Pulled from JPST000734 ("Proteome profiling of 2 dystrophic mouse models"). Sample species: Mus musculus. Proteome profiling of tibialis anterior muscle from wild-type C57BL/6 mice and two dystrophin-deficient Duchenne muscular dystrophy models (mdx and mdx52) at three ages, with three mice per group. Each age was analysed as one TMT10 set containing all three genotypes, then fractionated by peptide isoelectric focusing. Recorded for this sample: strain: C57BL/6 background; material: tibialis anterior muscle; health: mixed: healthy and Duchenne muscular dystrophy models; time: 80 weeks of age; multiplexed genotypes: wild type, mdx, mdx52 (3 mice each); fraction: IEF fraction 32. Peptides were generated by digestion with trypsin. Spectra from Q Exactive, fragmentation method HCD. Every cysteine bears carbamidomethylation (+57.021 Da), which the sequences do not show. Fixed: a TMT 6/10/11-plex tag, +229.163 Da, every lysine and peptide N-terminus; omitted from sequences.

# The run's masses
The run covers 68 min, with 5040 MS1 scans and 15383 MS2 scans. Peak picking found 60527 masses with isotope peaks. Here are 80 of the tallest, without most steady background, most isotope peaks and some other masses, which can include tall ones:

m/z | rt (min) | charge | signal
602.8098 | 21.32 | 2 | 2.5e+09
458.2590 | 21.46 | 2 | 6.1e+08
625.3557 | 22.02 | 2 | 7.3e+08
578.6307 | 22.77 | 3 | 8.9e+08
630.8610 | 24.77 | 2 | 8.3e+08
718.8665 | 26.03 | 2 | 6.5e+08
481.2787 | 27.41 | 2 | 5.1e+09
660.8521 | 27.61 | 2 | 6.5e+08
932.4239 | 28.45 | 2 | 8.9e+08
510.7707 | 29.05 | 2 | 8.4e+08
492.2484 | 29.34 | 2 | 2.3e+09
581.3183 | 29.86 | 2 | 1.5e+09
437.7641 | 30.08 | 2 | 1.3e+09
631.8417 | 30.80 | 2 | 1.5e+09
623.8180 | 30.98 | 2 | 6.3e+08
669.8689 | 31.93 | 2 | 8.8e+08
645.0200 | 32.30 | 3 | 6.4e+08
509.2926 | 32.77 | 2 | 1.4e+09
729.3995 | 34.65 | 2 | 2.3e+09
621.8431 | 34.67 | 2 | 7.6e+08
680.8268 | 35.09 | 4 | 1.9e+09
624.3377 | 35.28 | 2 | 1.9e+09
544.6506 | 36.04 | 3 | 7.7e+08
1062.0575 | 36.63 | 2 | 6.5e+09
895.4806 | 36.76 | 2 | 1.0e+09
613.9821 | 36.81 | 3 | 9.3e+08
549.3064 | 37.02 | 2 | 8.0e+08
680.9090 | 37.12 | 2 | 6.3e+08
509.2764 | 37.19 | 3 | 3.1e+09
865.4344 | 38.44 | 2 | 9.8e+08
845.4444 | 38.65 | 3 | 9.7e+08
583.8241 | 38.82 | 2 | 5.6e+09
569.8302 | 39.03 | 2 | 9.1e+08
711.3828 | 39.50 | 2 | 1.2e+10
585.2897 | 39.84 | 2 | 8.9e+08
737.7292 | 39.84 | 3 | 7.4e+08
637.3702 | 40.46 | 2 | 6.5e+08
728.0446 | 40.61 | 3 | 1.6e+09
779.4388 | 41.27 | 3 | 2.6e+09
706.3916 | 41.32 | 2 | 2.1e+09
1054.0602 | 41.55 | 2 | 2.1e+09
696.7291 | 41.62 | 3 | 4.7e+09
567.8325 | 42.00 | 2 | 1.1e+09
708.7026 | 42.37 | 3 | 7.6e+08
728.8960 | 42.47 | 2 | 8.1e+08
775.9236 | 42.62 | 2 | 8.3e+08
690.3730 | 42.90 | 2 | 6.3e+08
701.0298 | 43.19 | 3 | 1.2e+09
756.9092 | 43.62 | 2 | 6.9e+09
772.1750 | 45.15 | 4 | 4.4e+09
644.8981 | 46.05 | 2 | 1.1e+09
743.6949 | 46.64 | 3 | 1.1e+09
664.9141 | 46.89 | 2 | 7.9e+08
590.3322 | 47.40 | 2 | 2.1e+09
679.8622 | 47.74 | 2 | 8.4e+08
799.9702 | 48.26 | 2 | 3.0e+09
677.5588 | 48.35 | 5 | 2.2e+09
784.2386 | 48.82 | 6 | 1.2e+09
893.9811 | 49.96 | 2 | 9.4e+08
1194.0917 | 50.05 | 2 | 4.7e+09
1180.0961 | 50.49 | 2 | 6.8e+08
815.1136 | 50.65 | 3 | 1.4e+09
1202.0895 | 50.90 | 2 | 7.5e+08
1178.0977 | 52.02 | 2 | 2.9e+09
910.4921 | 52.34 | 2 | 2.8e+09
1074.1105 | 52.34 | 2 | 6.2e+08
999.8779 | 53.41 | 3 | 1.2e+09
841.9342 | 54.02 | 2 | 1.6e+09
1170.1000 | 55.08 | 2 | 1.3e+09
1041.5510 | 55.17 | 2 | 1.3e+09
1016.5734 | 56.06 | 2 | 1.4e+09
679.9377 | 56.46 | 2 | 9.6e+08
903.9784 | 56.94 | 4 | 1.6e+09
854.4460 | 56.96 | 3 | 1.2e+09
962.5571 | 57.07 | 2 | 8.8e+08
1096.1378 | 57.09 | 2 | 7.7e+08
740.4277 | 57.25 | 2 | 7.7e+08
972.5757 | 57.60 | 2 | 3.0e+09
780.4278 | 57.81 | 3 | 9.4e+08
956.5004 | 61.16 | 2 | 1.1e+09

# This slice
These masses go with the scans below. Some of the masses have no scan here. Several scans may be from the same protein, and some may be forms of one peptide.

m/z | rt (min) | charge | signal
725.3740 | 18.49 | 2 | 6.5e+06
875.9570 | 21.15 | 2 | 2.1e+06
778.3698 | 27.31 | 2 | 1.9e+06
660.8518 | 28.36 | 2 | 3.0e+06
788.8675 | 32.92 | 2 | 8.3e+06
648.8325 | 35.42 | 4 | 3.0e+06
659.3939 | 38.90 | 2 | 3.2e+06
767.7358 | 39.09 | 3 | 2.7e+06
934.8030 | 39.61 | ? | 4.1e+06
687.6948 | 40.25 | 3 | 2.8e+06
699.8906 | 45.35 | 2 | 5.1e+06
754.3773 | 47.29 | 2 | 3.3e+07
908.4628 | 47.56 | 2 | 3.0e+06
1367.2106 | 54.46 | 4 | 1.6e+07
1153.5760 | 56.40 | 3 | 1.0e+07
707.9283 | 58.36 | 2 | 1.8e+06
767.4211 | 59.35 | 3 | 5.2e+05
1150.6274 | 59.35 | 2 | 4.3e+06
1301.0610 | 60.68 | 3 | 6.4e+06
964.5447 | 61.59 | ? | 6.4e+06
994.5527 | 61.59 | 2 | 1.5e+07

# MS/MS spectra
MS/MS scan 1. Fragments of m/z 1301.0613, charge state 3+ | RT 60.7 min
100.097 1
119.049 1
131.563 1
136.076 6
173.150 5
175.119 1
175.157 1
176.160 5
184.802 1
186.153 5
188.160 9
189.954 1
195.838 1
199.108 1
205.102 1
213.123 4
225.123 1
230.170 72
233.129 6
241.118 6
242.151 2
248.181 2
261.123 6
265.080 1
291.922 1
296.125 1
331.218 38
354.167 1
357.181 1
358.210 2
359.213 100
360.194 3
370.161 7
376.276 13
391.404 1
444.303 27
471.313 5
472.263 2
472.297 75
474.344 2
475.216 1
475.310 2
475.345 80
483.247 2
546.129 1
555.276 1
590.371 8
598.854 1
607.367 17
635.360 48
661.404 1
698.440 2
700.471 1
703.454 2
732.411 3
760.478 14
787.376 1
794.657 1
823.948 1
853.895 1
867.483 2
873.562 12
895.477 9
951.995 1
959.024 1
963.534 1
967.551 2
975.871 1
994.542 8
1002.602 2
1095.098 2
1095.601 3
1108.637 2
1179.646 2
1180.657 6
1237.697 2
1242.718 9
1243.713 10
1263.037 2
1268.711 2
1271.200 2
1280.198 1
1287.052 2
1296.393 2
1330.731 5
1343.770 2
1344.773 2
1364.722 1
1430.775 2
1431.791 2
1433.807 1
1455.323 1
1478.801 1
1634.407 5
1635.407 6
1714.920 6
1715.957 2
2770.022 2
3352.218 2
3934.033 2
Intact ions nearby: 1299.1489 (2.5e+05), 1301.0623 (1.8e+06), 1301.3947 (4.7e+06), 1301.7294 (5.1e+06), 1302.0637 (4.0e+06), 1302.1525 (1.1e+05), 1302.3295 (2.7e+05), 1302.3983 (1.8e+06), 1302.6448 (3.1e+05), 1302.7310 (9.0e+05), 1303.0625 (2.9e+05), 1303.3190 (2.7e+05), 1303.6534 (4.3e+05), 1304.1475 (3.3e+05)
Candidates:
1. EIYPYVIQELRPTLNELGISTPE(me)ELGLDKV	0.85
2. something unlisted	0.15
Protein: Cytochrome c oxidase subunit 5A, mitochondrial (Cox5a, P12787)
Fragment annotation: 136.076 (immonium Y), 199.108 (int PT), 213.123 (int PE(me)-CO), 230.170 (cleaved tag), 233.129 (int YP-CO), 241.118 (int PE(me)), 242.151 (int IQ), 261.123 (int YP), 331.218 (a1+), 359.213 (b1+), 360.194 (int PYV), 370.161 (int PE(me)E), 444.303 (a2+), 472.297 (b2+), 475.345 (y2+), 483.247 (int PE(me)EL), 555.276 (int PTLNE), 590.371 (y3+), 607.367 (a3+), 635.360 (b3+), 703.454 (y4+), 732.411 (b4+), 760.478 (y5+), 867.483 (a5+), 873.562 (y6+), 895.477 (b5+), 994.542 (b6+), 1002.602 (y7+), 1179.646 (b18++), 1242.718 (y9+), 1243.713 (y9+ iso1), 1271.200 (b20-NH3++), 1343.770 (y10+), 1344.773 (y10+ iso1), 1364.722 (b9+), 1430.775 (y11+), 1431.791 (y11+ iso1)

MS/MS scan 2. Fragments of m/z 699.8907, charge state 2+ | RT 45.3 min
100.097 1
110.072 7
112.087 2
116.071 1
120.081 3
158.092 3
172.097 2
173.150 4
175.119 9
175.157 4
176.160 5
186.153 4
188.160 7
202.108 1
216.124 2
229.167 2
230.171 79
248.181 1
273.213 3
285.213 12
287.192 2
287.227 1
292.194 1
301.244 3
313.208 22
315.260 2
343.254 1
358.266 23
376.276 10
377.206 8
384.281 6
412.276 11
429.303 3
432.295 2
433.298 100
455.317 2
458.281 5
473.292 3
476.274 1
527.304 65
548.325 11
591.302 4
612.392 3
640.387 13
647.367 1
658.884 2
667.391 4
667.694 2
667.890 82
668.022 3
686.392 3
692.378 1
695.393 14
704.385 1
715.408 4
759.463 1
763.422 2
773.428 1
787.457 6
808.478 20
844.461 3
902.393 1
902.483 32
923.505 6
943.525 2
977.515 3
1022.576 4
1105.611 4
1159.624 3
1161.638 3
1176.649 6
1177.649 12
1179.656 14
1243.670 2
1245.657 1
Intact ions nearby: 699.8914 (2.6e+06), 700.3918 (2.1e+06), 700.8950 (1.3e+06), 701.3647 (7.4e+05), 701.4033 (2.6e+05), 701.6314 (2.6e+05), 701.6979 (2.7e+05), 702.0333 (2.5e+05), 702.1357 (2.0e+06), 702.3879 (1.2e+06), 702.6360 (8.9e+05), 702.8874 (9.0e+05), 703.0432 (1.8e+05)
Candidates:
1. M(ox)VDIFDGK	0.99
Protein: ATP-binding cassette sub-family C member 9 (Abcc9, P70170)
Fragment annotation: 120.081 (immonium F), 230.171 (cleaved tag), 358.266 (y1-H2O+), 376.276 (y1+), 377.206 (b1+), 412.276 (b2-CH4SO+), 433.298 (y2+), 476.274 (b2+), 527.304 (b3-CH4SO+), 548.325 (y3+), 591.302 (b3+), 640.387 (b4-CH4SO+), 667.890 (parent-CH4SO++), 695.393 (y4+), 704.385 (b4+), 787.457 (b5-CH4SO+), 808.478 (y5+), 902.483 (b6-CH4SO+), 923.505 (y6+), 1022.576 (y7+)

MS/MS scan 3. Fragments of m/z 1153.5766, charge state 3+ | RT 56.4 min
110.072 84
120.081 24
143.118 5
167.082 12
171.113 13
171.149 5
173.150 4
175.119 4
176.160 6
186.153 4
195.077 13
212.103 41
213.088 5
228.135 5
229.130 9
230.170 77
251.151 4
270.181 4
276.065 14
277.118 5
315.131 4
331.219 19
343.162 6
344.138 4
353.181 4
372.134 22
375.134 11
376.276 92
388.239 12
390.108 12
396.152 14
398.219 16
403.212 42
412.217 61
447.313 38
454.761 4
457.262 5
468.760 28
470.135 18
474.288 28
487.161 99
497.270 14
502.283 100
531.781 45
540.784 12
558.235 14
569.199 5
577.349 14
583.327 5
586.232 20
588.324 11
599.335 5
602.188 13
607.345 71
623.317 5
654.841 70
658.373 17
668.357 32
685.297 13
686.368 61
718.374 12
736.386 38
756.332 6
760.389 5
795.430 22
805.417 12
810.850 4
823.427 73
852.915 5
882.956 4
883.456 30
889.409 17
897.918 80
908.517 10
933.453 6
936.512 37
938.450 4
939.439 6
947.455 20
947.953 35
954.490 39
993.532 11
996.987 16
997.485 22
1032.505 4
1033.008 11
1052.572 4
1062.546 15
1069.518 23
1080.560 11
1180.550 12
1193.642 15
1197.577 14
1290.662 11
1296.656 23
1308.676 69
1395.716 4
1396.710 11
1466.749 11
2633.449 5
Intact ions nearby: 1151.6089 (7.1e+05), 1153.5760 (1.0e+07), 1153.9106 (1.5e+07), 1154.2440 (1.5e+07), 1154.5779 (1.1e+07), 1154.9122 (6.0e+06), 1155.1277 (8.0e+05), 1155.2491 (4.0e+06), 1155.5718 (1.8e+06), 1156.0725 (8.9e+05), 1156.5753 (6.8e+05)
Candidates:
1. TGNPSHIGSIDPNCDVVAVVQDAFECAK	0.99
Protein: [Pyruvate dehydrogenase (acetyl-transferring)] kinase isozyme 4, mitochondrial (Pdk4, O70571)
Fragment annotation: 110.072 (immonium H), 120.081 (immonium F), 143.118 (int IG-CO), 171.113 (int IG), 212.103 (int NP), 213.088 (int DP), 228.135 (int VQ), 230.170 (cleaved tag), 251.151 (int HI), 270.181 (int VVA), 276.065 (int CD), 277.118 (int FE), 315.131 (int QDA), 331.219 (b1+), 343.162 (int VQD), 372.134 (int PNC), 375.134 (int CDV), 376.276 (y1+), 388.239 (b2+), 390.108 (int NCD), 403.212 (b6-H2O++), 412.217 (b6++), 447.313 (y2+), 468.760 (b7++), 474.288 (a3+), 487.161 (int DPNC), 497.270 (b8++), 502.283 (b3+), 531.781 (b9-H2O++), 540.784 (b9++), 586.232 (int PNCDV), 588.324 (b10-H2O++), 599.335 (b4+), 607.345 (y3+), 654.841 (b11++), 658.373 (a5+), 668.357 (b5-H2O+), 685.297 (int PNCDVV), 686.368 (b5+), 718.374 (y4-H2O+), 736.386 (y4+), 760.389 (b13++), 795.430 (a6+), 805.417 (b6-H2O+), 823.427 (b6+), 883.456 (y5+), 889.409 (b15-NH3++), 897.918 (b15++), 908.517 (a7+), 936.512 (b7+), 938.450 (b16-H2O++), 947.455 (b16++), 947.953 (b16++ iso1), 954.490 (y6+), 993.532 (b8+), 996.987 (b17++), 997.485 (b17++ iso1), 1032.505 (b18++), 1052.572 (a9+), 1062.546 (b9-H2O+), 1069.518 (y7+), 1080.560 (b9+), 1180.550 (y8-NH3+), 1193.642 (b10+), 1197.577 (y8+), 1290.662 (b11-H2O+), 1296.656 (y9+), 1308.676 (b11+), 1395.716 (y10+), 1466.749 (y11+)

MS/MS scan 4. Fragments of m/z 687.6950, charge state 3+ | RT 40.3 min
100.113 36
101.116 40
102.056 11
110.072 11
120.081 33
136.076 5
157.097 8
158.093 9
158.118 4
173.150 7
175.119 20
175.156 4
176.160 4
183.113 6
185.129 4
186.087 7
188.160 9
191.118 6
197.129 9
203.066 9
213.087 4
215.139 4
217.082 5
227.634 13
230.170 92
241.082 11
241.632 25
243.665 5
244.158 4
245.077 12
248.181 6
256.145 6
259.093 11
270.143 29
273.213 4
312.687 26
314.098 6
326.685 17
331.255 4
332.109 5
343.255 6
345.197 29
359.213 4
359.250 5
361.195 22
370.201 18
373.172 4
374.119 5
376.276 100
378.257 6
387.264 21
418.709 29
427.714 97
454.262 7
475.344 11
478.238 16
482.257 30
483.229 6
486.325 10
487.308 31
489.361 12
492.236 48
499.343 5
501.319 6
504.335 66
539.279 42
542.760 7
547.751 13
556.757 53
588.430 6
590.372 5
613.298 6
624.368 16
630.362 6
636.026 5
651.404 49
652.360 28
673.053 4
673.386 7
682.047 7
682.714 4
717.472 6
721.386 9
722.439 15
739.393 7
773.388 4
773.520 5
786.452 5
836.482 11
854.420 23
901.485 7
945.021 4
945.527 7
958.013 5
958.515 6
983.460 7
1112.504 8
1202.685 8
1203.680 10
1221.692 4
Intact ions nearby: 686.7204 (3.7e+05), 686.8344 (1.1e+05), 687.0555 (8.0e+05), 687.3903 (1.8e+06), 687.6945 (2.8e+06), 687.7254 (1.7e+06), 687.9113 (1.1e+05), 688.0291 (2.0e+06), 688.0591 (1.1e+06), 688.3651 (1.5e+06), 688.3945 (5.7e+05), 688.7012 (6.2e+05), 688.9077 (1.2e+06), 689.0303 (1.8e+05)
Candidates:
1. DHGLSDEELNAFQK	0.99
Protein: Mitochondrial Rho GTPase 2 (Rhot2, Q8JZN7)
Fragment annotation: 102.056 (immonium E), 110.072 (immonium H), 120.081 (immonium F), 158.093 (int NA-CO), 186.087 (int NA), 203.066 (int SD), 217.082 (int DE-CO), 230.170 (cleaved tag), 241.082 (int EE-H2O), 241.632 (b2++), 244.158 (y2-NH3++), 245.077 (int DE), 259.093 (int EE), 270.143 (b3++), 314.098 (int SDE-H2O), 326.685 (b4++), 332.109 (int SDE), 345.197 (b1+), 359.250 (y1-NH3+), 361.195 (b5-H2O++), 370.201 (b5++), 373.172 (int GLSD), 374.119 (int DEE), 376.276 (y1+), 418.709 (b6-H2O++), 427.714 (b6++), 454.262 (a2+), 482.257 (b2+), 483.229 (b7-H2O++), 486.325 (y2-H2O+), 487.308 (y2-NH3+), 492.236 (b7++), 504.335 (y2+), 539.279 (b3+), 547.751 (b8-H2O++), 556.757 (b8++), 613.298 (b9++), 624.368 (a4+), 651.404 (y3+), 652.360 (b4+), 721.386 (b5-H2O+), 722.439 (y4+), 739.393 (b5+), 836.482 (y5+), 854.420 (b6+), 983.460 (b7+), 1112.504 (b8+)

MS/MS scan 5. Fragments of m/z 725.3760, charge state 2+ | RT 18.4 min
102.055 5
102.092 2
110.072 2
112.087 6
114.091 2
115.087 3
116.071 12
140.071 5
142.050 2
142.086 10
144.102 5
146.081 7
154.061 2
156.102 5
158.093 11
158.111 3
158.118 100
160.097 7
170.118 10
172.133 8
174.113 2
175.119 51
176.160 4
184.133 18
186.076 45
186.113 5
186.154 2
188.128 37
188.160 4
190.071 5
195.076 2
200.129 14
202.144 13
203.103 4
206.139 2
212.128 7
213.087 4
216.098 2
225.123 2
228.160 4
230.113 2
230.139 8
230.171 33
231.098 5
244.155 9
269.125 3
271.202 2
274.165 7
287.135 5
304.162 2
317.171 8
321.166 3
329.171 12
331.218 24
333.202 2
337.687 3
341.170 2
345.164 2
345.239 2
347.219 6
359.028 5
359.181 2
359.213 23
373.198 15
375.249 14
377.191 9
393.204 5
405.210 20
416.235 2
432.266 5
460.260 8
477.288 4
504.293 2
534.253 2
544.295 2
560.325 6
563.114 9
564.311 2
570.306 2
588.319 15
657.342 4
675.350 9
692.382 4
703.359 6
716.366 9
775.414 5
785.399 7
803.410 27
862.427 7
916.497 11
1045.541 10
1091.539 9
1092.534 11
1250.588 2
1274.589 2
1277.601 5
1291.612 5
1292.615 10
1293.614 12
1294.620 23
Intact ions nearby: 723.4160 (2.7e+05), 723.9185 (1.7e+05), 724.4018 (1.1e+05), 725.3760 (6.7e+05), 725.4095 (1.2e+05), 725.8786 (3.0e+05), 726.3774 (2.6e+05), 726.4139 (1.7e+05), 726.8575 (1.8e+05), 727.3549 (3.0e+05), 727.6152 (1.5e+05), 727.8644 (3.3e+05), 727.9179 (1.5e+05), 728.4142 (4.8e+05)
Candidates:
1. ETQSQLESE(me)R	0.30
2. something unlisted	0.70
Protein: Desmoplakin (Dsp, E9Q557), if the peptide is right
Fragment annotation: 102.055 (immonium E), 112.087 (immonium R-NH3), 158.093 (y1-NH3+), 175.119 (y1+), 230.171 (cleaved tag), 331.218 (a1+), 359.213 (b1+), 405.210 (y3+), 432.266 (a2+), 460.260 (b2+), 534.253 (y4+), 560.325 (a3+), 570.306 (b3-H2O+), 588.319 (b3+), 657.342 (b4-H2O+), 675.350 (b4+), 716.366 (parent-H2O++), 775.414 (a5+), 785.399 (b5-H2O+), 803.410 (b5+), 862.427 (y7+), 916.497 (b6+), 1045.541 (b7+), 1091.539 (y9+), 1092.534 (y9+ iso1)

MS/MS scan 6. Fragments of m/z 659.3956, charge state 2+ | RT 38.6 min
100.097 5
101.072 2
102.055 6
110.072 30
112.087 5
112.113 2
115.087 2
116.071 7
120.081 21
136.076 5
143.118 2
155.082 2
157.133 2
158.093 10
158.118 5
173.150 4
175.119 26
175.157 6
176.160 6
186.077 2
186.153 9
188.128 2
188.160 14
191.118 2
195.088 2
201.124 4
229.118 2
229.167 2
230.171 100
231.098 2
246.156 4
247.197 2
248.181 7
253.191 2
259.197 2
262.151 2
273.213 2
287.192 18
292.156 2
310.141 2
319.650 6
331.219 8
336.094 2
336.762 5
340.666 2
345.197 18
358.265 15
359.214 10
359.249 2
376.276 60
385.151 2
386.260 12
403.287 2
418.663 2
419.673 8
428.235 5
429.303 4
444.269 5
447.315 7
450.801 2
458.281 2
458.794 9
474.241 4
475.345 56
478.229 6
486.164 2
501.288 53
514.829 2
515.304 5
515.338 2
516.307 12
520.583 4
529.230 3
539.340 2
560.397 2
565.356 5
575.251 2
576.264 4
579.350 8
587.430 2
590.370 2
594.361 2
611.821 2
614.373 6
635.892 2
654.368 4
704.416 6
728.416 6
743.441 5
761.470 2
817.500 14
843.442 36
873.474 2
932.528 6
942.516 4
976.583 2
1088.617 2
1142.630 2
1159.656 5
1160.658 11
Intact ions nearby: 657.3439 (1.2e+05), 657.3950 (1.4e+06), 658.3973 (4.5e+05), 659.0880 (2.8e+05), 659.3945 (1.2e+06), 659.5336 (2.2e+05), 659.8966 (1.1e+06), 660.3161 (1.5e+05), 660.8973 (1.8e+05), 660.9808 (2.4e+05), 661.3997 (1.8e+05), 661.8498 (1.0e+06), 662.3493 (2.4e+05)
Candidates:
1. GVDLNDVK	0.99
Protein: Complement component C9 (C9, P06683)
Fragment annotation: 230.171 (cleaved tag), 259.197 (a1+), 287.192 (b1+), 358.265 (a2+), 359.249 (y1-NH3+), 376.276 (y1+), 386.260 (b2+), 475.345 (y2+), 501.288 (b3+), 516.307 (y7++), 590.370 (y3+), 614.373 (b4+), 704.416 (y4+), 728.416 (b5+), 817.500 (y5+), 843.442 (b6+), 932.528 (y6+), 942.516 (b7+)

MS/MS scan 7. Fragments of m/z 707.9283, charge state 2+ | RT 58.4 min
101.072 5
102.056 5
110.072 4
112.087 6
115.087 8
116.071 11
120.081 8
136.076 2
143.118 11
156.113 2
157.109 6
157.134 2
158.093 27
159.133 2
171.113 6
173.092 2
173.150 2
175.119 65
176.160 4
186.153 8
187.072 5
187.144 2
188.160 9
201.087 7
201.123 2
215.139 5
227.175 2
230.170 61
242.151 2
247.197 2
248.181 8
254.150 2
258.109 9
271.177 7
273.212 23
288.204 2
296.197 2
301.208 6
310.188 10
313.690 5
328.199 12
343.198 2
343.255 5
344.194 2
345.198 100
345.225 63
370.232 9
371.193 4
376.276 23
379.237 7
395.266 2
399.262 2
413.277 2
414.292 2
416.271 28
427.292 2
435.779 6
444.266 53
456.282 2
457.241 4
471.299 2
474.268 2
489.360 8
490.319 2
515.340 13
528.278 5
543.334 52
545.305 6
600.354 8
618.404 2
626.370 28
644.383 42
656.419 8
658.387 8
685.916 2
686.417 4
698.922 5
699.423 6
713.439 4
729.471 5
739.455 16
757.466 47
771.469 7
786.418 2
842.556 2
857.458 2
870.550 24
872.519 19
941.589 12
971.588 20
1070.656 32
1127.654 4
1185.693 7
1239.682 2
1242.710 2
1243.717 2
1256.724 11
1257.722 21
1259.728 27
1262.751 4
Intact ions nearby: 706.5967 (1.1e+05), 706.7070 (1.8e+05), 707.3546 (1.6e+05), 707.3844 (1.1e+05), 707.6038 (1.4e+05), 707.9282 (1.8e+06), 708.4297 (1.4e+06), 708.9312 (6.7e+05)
Candidates:
1. DVVTLLAEGLR	0.99
Protein: Branched-chain alpha-ketoacid dehydrogenase kinase (Bckdk, O55028)
Fragment annotation: 102.056 (immonium E), 112.087 (immonium R-NH3), 143.118 (int GL-CO), 157.109 (y1-H2O+), 158.093 (y1-NH3+), 171.113 (int GL), 173.092 (int AE-CO), 175.119 (y1+), 187.072 (int EG), 187.144 (int TL-CO), 201.087 (int AE), 201.123 (int VT), 215.139 (int TL), 227.175 (int LL), 230.170 (cleaved tag), 258.109 (int AEG), 271.177 (y2-NH3+), 288.204 (y2+), 328.199 (y3-NH3+), 345.198 (b1+), 345.225 (y3+), 371.193 (int LAEG), 399.262 (int TLLA), 413.277 (int VVTL), 416.271 (a2+), 427.292 (int VTLL), 444.266 (b2+), 457.241 (y4-NH3+), 474.268 (y4+), 515.340 (a3+), 528.278 (y5-NH3+), 543.334 (b3+), 545.305 (y5+), 626.370 (b4-H2O+), 644.383 (b4+), 658.387 (y6+), 698.922 (parent-H2O++), 699.423 (parent-H2O++ iso1), 729.471 (a5+), 739.455 (b5-H2O+), 757.466 (b5+), 771.469 (y7+), 842.556 (a6+), 870.550 (b6+), 872.519 (y8+), 941.589 (b7+), 971.588 (y9+), 1070.656 (y10+), 1127.654 (b9+)

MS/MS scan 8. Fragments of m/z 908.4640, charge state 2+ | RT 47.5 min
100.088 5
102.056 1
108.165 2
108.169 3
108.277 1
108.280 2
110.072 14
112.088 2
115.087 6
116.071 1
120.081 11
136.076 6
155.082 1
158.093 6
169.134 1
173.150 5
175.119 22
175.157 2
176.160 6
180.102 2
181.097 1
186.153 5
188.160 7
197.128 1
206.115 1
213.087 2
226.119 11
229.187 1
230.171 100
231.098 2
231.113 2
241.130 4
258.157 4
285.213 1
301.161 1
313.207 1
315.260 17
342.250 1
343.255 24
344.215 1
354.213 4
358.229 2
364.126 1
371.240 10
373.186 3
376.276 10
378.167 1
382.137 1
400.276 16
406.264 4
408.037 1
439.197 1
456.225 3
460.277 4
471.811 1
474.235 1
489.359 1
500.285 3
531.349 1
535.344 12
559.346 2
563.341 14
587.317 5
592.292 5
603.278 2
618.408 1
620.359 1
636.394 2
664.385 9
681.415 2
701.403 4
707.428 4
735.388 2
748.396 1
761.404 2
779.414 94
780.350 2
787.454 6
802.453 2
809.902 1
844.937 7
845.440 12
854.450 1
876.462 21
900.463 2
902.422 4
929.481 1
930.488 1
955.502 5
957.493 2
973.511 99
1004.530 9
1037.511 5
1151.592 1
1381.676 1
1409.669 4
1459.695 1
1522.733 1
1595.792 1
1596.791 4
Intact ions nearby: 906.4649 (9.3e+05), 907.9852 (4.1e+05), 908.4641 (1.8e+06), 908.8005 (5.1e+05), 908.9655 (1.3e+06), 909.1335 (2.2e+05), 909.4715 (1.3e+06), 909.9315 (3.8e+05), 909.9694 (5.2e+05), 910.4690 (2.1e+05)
Candidates:
1. LGYTDPQFTELM(ox)R	0.99
Protein: Citrate synthase, mitochondrial (Cs, Q9CZU6)
Fragment annotation: 102.056 (immonium E), 112.088 (immonium R-NH3), 120.081 (immonium F), 136.076 (immonium Y), 158.093 (y1-NH3+), 175.119 (y1+), 230.171 (cleaved tag), 258.157 (y2-CH4SO+), 315.260 (a1+), 343.255 (b1+), 371.240 (y3-CH4SO+), 373.186 (int PQF), 378.167 (int FTE), 400.276 (b2+), 474.235 (int PQFT), 500.285 (y4-CH4SO+), 535.344 (a3+), 563.341 (b3+), 603.278 (int PQFTE), 636.394 (a4+), 664.385 (b4+), 748.396 (y6-CH4SO+), 761.404 (b5-H2O+), 779.414 (b5+), 876.462 (b6+), 973.511 (y8-CH4SO+), 1004.530 (b7+), 1037.511 (y8+), 1151.592 (b8+), 1381.676 (b10+), 1409.669 (y12-CH4SO+)

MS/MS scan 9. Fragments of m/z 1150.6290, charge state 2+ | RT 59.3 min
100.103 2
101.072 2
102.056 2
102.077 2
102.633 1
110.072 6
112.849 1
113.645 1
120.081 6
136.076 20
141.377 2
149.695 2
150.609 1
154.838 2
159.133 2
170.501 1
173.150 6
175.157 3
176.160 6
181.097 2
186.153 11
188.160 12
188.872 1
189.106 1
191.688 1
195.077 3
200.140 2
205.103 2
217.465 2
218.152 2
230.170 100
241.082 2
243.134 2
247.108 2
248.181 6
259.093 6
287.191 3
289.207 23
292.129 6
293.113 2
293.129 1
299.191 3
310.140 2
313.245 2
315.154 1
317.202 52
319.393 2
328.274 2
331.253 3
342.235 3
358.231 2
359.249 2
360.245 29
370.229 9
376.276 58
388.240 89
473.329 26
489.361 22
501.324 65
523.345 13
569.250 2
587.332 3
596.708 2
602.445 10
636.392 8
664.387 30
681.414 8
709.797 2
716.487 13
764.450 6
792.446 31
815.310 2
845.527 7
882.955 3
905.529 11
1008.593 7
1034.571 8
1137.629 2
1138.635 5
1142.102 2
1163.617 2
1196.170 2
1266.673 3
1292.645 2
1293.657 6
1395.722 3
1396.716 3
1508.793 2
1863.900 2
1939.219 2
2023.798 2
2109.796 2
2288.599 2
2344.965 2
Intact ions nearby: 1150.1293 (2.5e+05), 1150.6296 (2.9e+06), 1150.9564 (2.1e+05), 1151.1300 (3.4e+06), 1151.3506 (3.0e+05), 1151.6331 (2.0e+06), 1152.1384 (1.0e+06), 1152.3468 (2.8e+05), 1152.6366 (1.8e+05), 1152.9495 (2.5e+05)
Candidates:
1. SAIYQLEEEYENLLK	0.99
Protein: Desmoplakin (Dsp, E9Q557)
Fragment annotation: 101.072 (immonium Q), 102.056 (immonium E), 136.076 (immonium Y), 230.170 (cleaved tag), 241.082 (int EE-H2O), 243.134 (int LE), 259.093 (int EE), 289.207 (a1+), 292.129 (int YQ), 293.113 (int EY), 317.202 (b1+), 359.249 (y1-NH3+), 360.245 (a2+), 370.229 (b2-H2O+), 376.276 (y1+), 388.240 (b2+), 473.329 (a3+), 489.361 (y2+), 501.324 (b3+), 602.445 (y3+), 636.392 (a4+), 664.387 (b4+), 716.487 (y4+), 764.450 (a5+), 792.446 (b5+), 845.527 (y5+), 905.529 (b6+), 1008.593 (y6+), 1034.571 (b7+), 1137.629 (y7+), 1142.102 (parent-NH3++), 1163.617 (b8+), 1266.673 (y8+), 1395.722 (y9+), 1396.716 (y9+ iso1), 1508.793 (y10+)

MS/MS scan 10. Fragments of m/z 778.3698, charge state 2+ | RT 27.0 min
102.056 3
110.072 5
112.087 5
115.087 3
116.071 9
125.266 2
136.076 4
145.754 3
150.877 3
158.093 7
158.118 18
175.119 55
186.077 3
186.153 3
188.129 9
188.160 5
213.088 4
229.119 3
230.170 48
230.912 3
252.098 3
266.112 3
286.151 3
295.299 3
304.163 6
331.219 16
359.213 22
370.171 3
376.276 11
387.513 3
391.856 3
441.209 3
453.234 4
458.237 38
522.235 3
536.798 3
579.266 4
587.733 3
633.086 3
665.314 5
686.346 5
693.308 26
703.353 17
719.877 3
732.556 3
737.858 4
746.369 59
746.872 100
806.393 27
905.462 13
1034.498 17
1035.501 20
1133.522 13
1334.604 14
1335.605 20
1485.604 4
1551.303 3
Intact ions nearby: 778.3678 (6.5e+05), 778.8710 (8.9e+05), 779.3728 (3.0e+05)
Candidates:
1. EGM(diox)NIVEAM(ox)ER	0.90
Protein: Peptidyl-prolyl cis-trans isomerase A (Ppia, P17742)
Fragment annotation: 102.056 (immonium E), 112.087 (immonium R-NH3), 158.093 (y1-NH3+), 175.119 (y1+), 230.170 (cleaved tag), 286.151 (y2-H2O+), 304.163 (y2+), 331.219 (a1+), 359.213 (b1+), 458.237 (y4-CH4SO+), 522.235 (y4+), 579.266 (b3+), 665.314 (a4+), 686.346 (y6-CH4SO+), 693.308 (b4+), 746.369 (parent-CH4SO++), 746.872 (parent-CH4SO++ iso1), 806.393 (b5+), 905.462 (b6+), 1034.498 (b7+), 1035.501 (b7+ iso1), 1133.522 (y10-CH4SO+)

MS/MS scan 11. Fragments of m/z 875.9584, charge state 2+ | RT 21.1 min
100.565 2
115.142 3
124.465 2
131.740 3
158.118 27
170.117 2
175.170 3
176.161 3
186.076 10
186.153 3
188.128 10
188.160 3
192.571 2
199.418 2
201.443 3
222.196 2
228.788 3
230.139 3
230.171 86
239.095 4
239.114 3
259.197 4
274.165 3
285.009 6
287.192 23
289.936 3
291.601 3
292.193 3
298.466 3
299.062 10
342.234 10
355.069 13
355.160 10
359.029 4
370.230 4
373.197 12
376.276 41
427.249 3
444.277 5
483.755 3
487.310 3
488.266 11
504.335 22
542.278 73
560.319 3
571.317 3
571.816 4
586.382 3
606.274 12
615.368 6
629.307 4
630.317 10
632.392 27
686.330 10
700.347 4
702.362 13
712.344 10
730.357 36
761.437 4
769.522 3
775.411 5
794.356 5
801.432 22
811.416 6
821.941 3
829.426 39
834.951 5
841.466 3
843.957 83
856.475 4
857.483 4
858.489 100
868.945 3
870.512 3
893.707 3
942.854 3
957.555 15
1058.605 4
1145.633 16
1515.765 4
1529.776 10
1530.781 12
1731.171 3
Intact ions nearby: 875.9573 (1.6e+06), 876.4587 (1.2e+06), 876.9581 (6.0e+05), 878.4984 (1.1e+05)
Candidates:
1. GM(ox)GDSTVPEQQK	0.99
Protein: Carnitine O-acetyltransferase (Crat, P47934)
Fragment annotation: 230.171 (cleaved tag), 259.197 (a1+), 287.192 (b1+), 355.160 (int PEQ), 370.230 (b2-CH4SO+), 376.276 (y1+), 427.249 (b3-CH4SO+), 487.310 (y2-NH3+), 504.335 (y2+), 542.278 (b4-CH4SO+), 606.274 (b4+), 615.368 (y3-NH3+), 629.307 (b5-CH4SO+), 632.392 (y3+), 730.357 (b6-CH4SO+), 761.437 (y4+), 794.356 (b6+), 829.426 (b7-CH4SO+), 841.466 (y5-NH3+), 843.957 (parent-CH4SO++), 858.489 (y5+), 957.555 (y6+), 1058.605 (y7+), 1145.633 (y8+)

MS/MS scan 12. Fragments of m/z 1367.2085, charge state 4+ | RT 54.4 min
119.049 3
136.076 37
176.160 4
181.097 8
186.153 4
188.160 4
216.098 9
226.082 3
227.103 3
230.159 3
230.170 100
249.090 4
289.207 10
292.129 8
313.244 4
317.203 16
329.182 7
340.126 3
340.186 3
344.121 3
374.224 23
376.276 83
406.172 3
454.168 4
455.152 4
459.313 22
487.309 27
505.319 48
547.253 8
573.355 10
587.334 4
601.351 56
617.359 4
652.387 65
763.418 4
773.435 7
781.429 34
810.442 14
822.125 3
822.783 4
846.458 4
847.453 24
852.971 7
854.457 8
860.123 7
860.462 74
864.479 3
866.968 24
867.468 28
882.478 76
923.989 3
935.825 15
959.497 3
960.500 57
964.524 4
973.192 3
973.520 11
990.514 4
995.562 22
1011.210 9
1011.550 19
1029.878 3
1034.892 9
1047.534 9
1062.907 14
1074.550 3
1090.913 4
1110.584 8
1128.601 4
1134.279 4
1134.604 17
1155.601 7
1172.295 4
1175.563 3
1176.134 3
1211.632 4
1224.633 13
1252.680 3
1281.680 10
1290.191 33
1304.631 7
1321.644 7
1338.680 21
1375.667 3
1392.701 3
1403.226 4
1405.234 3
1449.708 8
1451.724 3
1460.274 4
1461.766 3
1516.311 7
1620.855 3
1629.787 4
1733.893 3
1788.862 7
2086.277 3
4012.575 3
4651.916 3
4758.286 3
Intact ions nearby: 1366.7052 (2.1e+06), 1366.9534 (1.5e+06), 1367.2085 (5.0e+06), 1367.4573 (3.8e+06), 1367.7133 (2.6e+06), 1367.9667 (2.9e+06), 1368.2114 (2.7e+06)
Candidates:
1. SGINPFDSQEAKPYKNDPEILAM(ox)TNLVSAYQNNDITEFEK picked at isotope +2	0.50
2. SGINPFDSQEAKPYKNDPEILAM(ox)TN(deam)LVSAYQNNDITEFEK picked at isotope +1	0.35
3. SGINPFDSQEAKPYKNDPEILAM(ox)TNLVSAYQ(deam)NNDITEFEK picked at isotope +1	0.10
Deamidation and a 13C precursor both add about 1 Da.
Protein: COP9 signalosome complex subunit 2 (Cops2, P61202)
Fragment annotation (best match): 136.076 (immonium Y), 216.098 (int SQ), 227.103 (int PE), 230.170 (cleaved tag), 249.090 (int M(ox)T), 289.207 (a1+), 292.129 (int YQ), 317.203 (b1+), 329.182 (int TNL), 340.186 (int PEI), 344.121 (int NND), 374.224 (b2+), 376.276 (y1+), 406.172 (int YQN), 459.313 (a3+), 487.309 (b3+), 505.319 (y2+), 573.355 (a4+), 587.334 (int KND), 601.351 (b4+), 652.387 (y3+), 763.418 (y4-H2O+), 781.429 (y4+), 822.125 (b16+++), 847.453 (int PYKND), 860.462 (b17+++), 866.968 (b12++), 867.468 (b12++ iso1), 882.478 (y5+), 935.825 (b19+++), 960.500 (b7+), 973.520 (b20+++), 995.562 (y6+), 1011.210 (b21+++), 1011.550 (b21+++ iso1), 1034.892 (b22+++), 1047.534 (b8+), 1110.584 (y7+), 1155.601 (b25+++), 1224.633 (y8+), 1281.680 (b17-NH3++), 1290.191 (b17++), 1304.631 (b10+), 1321.644 (y9-NH3+), 1338.680 (y9+), 1375.667 (b11+), 1403.226 (b19++), 1449.708 (y10-NH3+), 1516.311 (b21++), 1629.787 (y11+)

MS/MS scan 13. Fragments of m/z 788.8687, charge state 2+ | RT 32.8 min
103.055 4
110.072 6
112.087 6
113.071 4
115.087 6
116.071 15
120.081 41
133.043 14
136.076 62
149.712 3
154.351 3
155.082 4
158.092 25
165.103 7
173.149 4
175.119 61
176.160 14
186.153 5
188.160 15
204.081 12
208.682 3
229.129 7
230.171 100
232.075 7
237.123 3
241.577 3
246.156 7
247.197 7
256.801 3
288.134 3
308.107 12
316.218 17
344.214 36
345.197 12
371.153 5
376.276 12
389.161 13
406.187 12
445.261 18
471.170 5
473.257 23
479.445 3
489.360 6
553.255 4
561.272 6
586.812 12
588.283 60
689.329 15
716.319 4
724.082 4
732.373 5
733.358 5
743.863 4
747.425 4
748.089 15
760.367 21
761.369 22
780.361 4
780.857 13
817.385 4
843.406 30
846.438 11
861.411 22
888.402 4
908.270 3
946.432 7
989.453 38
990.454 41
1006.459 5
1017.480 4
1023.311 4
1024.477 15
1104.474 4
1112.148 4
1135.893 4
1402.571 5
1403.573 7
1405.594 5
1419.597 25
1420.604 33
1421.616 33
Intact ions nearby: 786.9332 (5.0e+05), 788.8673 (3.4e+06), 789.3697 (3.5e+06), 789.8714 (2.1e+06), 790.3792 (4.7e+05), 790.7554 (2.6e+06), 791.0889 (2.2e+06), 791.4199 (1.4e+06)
Candidates:
1. NEDTATYFCAR	0.99
Protein: Anti-CEA 79 single chain Fv (Q921A6)
Fragment annotation: 112.087 (immonium R-NH3), 120.081 (immonium F), 133.043 (immonium C(cam)), 136.076 (immonium Y), 158.092 (y1-NH3+), 175.119 (y1+), 204.081 (int CA-CO), 229.129 (y2-NH3+), 230.171 (cleaved tag), 232.075 (int CA), 246.156 (y2+), 308.107 (int FC), 316.218 (a1+), 344.214 (b1+), 389.161 (y3-NH3+), 406.187 (y3+), 445.261 (a2+), 471.170 (int YFC), 473.257 (b2+), 553.255 (y4+), 588.283 (b3+), 689.329 (b4+), 716.319 (y5+), 732.373 (a5+), 760.367 (b5+), 780.361 (parent-NH3++), 843.406 (b6-H2O+), 861.411 (b6+), 888.402 (y7+), 989.453 (y8+), 990.454 (y8+ iso1), 1006.459 (b7-H2O+), 1024.477 (b7+), 1104.474 (y9+)

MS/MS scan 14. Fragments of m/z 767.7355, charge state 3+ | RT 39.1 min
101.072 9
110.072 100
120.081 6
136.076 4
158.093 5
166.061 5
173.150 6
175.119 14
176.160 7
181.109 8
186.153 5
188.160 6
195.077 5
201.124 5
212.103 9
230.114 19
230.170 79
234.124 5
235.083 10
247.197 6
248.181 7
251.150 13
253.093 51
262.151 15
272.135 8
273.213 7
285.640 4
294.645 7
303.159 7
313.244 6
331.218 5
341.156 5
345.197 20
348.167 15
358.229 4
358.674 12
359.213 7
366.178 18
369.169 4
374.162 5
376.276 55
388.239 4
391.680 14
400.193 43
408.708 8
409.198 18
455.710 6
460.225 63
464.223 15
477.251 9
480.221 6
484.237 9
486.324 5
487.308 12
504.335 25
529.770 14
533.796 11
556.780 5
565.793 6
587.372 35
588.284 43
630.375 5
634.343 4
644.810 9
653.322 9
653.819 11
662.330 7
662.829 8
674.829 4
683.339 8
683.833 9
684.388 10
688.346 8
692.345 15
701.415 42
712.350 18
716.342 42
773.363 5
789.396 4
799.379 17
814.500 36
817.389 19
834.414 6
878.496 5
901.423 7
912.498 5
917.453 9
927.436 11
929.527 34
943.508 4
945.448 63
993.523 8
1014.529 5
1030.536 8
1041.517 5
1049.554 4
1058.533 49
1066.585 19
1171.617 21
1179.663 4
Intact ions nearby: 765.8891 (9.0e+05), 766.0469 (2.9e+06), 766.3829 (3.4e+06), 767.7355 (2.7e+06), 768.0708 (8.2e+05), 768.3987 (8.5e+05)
Candidates:
1. DDQQTQLIHDLNM(ox)QK	0.99
Protein: Myosin, heavy polypeptide 13, skeletal muscle (Myh13, B1AR69)
Fragment annotation: 101.072 (immonium Q), 110.072 (immonium H), 230.170 (cleaved tag), 345.197 (b1+), 366.178 (int IHD), 376.276 (y1+), 460.225 (b2+), 480.221 (int HDLN), 486.324 (y2-H2O+), 487.308 (y2-NH3+), 504.335 (y2+), 533.796 (y7-CH4SO++), 565.793 (y7++), 587.372 (y3-CH4SO+), 588.284 (b3+), 634.343 (y3-NH3+), 688.346 (a4+), 701.415 (y4-CH4SO+), 712.350 (b10++), 716.342 (b4+), 789.396 (a5+), 799.379 (b5-H2O+), 814.500 (y5-CH4SO+), 817.389 (b5+), 878.496 (y5+), 917.453 (a6+), 927.436 (b6-H2O+), 929.527 (y6-CH4SO+), 945.448 (b6+), 993.523 (y6+), 1030.536 (a7+), 1058.533 (b7+), 1066.585 (y7-CH4SO+), 1171.617 (b8+), 1179.663 (y8-CH4SO+)

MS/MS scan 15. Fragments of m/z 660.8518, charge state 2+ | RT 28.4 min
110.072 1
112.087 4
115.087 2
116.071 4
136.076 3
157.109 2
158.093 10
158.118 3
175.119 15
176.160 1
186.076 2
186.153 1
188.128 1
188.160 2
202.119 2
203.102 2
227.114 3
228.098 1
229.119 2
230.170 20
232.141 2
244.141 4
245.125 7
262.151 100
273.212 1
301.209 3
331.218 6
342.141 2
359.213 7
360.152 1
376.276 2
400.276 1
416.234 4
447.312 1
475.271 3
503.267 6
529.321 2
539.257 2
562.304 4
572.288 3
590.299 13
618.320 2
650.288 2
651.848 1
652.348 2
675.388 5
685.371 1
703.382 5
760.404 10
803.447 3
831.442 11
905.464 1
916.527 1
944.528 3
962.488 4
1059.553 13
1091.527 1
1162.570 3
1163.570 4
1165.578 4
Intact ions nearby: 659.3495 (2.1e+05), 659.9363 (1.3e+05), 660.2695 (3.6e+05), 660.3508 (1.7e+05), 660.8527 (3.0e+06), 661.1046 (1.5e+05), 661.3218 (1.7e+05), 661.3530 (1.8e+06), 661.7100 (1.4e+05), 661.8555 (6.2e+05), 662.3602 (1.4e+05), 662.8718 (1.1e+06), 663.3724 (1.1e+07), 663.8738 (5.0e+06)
Candidates:
1. EGSSIGAIDSR	0.99
Protein: Citrate synthase, mitochondrial (Cs, Q9CZU6)
Fragment annotation: 112.087 (immonium R-NH3), 157.109 (y1-H2O+), 158.093 (y1-NH3+), 175.119 (y1+), 229.119 (int ID), 230.170 (cleaved tag), 244.141 (y2-H2O+), 245.125 (y2-NH3+), 262.151 (y2+), 331.218 (a1+), 359.213 (b1+), 360.152 (y3-NH3+), 416.234 (b2+), 475.271 (a3+), 503.267 (b3+), 562.304 (a4+), 572.288 (b4-H2O+), 590.299 (b4+), 618.320 (y6+), 651.848 (parent-H2O++), 652.348 (parent-H2O++ iso1), 675.388 (a5+), 685.371 (b5-H2O+), 703.382 (b5+), 760.404 (b6+), 803.447 (a7+), 831.442 (b7+), 905.464 (y9+), 916.527 (a8+), 944.528 (b8+), 962.488 (y10+), 1059.553 (b9+)

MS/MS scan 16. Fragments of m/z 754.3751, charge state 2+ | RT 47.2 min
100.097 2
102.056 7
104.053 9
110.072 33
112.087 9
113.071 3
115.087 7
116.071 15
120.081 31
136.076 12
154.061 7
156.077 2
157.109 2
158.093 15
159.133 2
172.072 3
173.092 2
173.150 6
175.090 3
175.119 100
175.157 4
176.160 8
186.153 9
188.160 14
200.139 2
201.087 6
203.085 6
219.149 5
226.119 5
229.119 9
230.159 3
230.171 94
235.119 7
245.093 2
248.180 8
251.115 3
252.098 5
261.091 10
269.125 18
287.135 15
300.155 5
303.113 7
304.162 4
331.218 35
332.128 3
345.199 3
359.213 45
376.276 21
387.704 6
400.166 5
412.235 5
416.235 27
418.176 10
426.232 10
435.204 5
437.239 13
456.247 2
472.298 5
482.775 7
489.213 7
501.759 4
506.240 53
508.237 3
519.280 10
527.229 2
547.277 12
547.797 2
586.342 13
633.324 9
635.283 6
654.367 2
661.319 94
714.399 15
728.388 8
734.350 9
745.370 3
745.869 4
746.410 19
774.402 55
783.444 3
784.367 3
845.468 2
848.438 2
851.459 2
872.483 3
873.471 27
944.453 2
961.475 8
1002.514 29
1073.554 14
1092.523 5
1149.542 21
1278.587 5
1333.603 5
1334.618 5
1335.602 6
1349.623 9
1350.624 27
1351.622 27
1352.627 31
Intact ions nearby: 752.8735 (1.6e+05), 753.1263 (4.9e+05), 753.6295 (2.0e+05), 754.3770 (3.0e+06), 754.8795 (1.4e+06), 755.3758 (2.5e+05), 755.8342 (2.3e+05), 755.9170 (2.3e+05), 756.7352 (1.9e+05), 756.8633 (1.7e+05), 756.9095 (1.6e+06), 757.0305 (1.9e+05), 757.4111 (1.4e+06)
Against scan 10, the neutral mass is about 47.99 Da lighter. Recurring here: scan 10's b1+, y1+ and y2+.
Candidates:
1. EGMNIVEAMER	0.99
Protein: Peptidyl-prolyl cis-trans isomerase A (Ppia, P17742)
Fragment annotation: 102.056 (immonium E), 104.053 (immonium M), 112.087 (immonium R-NH3), 157.109 (y1-H2O+), 158.093 (y1-NH3+), 173.092 (int EA-CO), 175.090 (int AM-CO), 175.119 (y1+), 201.087 (int EA), 203.085 (int AM), 229.119 (int VE), 230.171 (cleaved tag), 261.091 (int ME), 287.135 (y2-NH3+), 300.155 (int VEA), 303.113 (int GMN), 304.162 (y2+), 331.218 (a1+), 332.128 (int EAM), 359.213 (b1+), 416.235 (b2+), 418.176 (y3-NH3+), 435.204 (y3+), 456.247 (int NIVE), 489.213 (y4-NH3+), 506.240 (y4+), 519.280 (a3+), 547.277 (b3+), 633.324 (a4+), 635.283 (y5+), 661.319 (b4+), 734.350 (y6+), 745.370 (parent-H2O++), 745.869 (parent-NH3++), 746.410 (a5+), 774.402 (b5+), 873.471 (b6+), 944.453 (y8-NH3+), 961.475 (y8+), 1002.514 (b7+), 1073.554 (b8+), 1092.523 (y9+), 1149.542 (y10+)

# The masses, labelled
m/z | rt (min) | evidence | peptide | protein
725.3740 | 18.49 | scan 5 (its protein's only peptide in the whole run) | ETQSQLESE(me)R (only a guess) | Dsp, if the peptide is right (rests on one peptide)
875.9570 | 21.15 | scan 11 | GM(ox)GDSTVPEQQK | Crat
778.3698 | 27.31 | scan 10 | EGM(diox)NIVEAM(ox)ER | Ppia
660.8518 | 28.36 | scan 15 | EGSSIGAIDSR | Cs
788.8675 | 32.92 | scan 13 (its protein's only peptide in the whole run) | NEDTATYFCAR | Anti-CEA 79 single chain Fv (Q921A6) (rests on one peptide)
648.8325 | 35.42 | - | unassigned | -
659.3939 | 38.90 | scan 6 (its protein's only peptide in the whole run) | GVDLNDVK | C9 (rests on one peptide)
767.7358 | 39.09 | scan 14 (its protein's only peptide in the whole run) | DDQQTQLIHDLNM(ox)QK | Myh13 (rests on one peptide)
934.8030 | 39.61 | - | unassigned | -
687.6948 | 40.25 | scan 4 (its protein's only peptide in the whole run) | DHGLSDEELNAFQK | Rhot2 (rests on one peptide)
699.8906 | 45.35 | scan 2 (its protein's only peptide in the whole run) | M(ox)VDIFDGK | Abcc9 (rests on one peptide)
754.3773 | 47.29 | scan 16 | EGMNIVEAMER | Ppia
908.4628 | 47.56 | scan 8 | LGYTDPQFTELM(ox)R | Cs
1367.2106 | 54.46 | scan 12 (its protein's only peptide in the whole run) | SGINPFDSQEAKPYKNDPEILAM(ox)TNLVSAYQNNDITEFEK picked at isotope +2 (uncertain) | Cops2 (rests on one peptide)
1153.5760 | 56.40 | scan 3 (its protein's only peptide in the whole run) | TGNPSHIGSIDPNCDVVAVVQDAFECAK | Pdk4 (rests on one peptide)
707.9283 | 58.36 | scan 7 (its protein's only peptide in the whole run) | DVVTLLAEGLR | Bckdk (rests on one peptide)
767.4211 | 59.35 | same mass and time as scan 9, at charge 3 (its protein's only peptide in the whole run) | SAIYQLEEEYENLLK | Dsp (rests on one peptide)
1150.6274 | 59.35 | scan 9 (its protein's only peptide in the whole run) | SAIYQLEEEYENLLK | Dsp (rests on one peptide)
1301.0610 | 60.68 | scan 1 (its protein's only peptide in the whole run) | EIYPYVIQELRPTLNELGISTPE(me)ELGLDKV | Cox5a (rests on one peptide)
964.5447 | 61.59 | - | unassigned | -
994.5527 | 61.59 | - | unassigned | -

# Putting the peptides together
- Scans 8 and 15: 2 peptides of Citrate synthase, mitochondrial (Cs, Q9CZU6). These scans cover residues 223-233 and 244-256 of its 464 residues.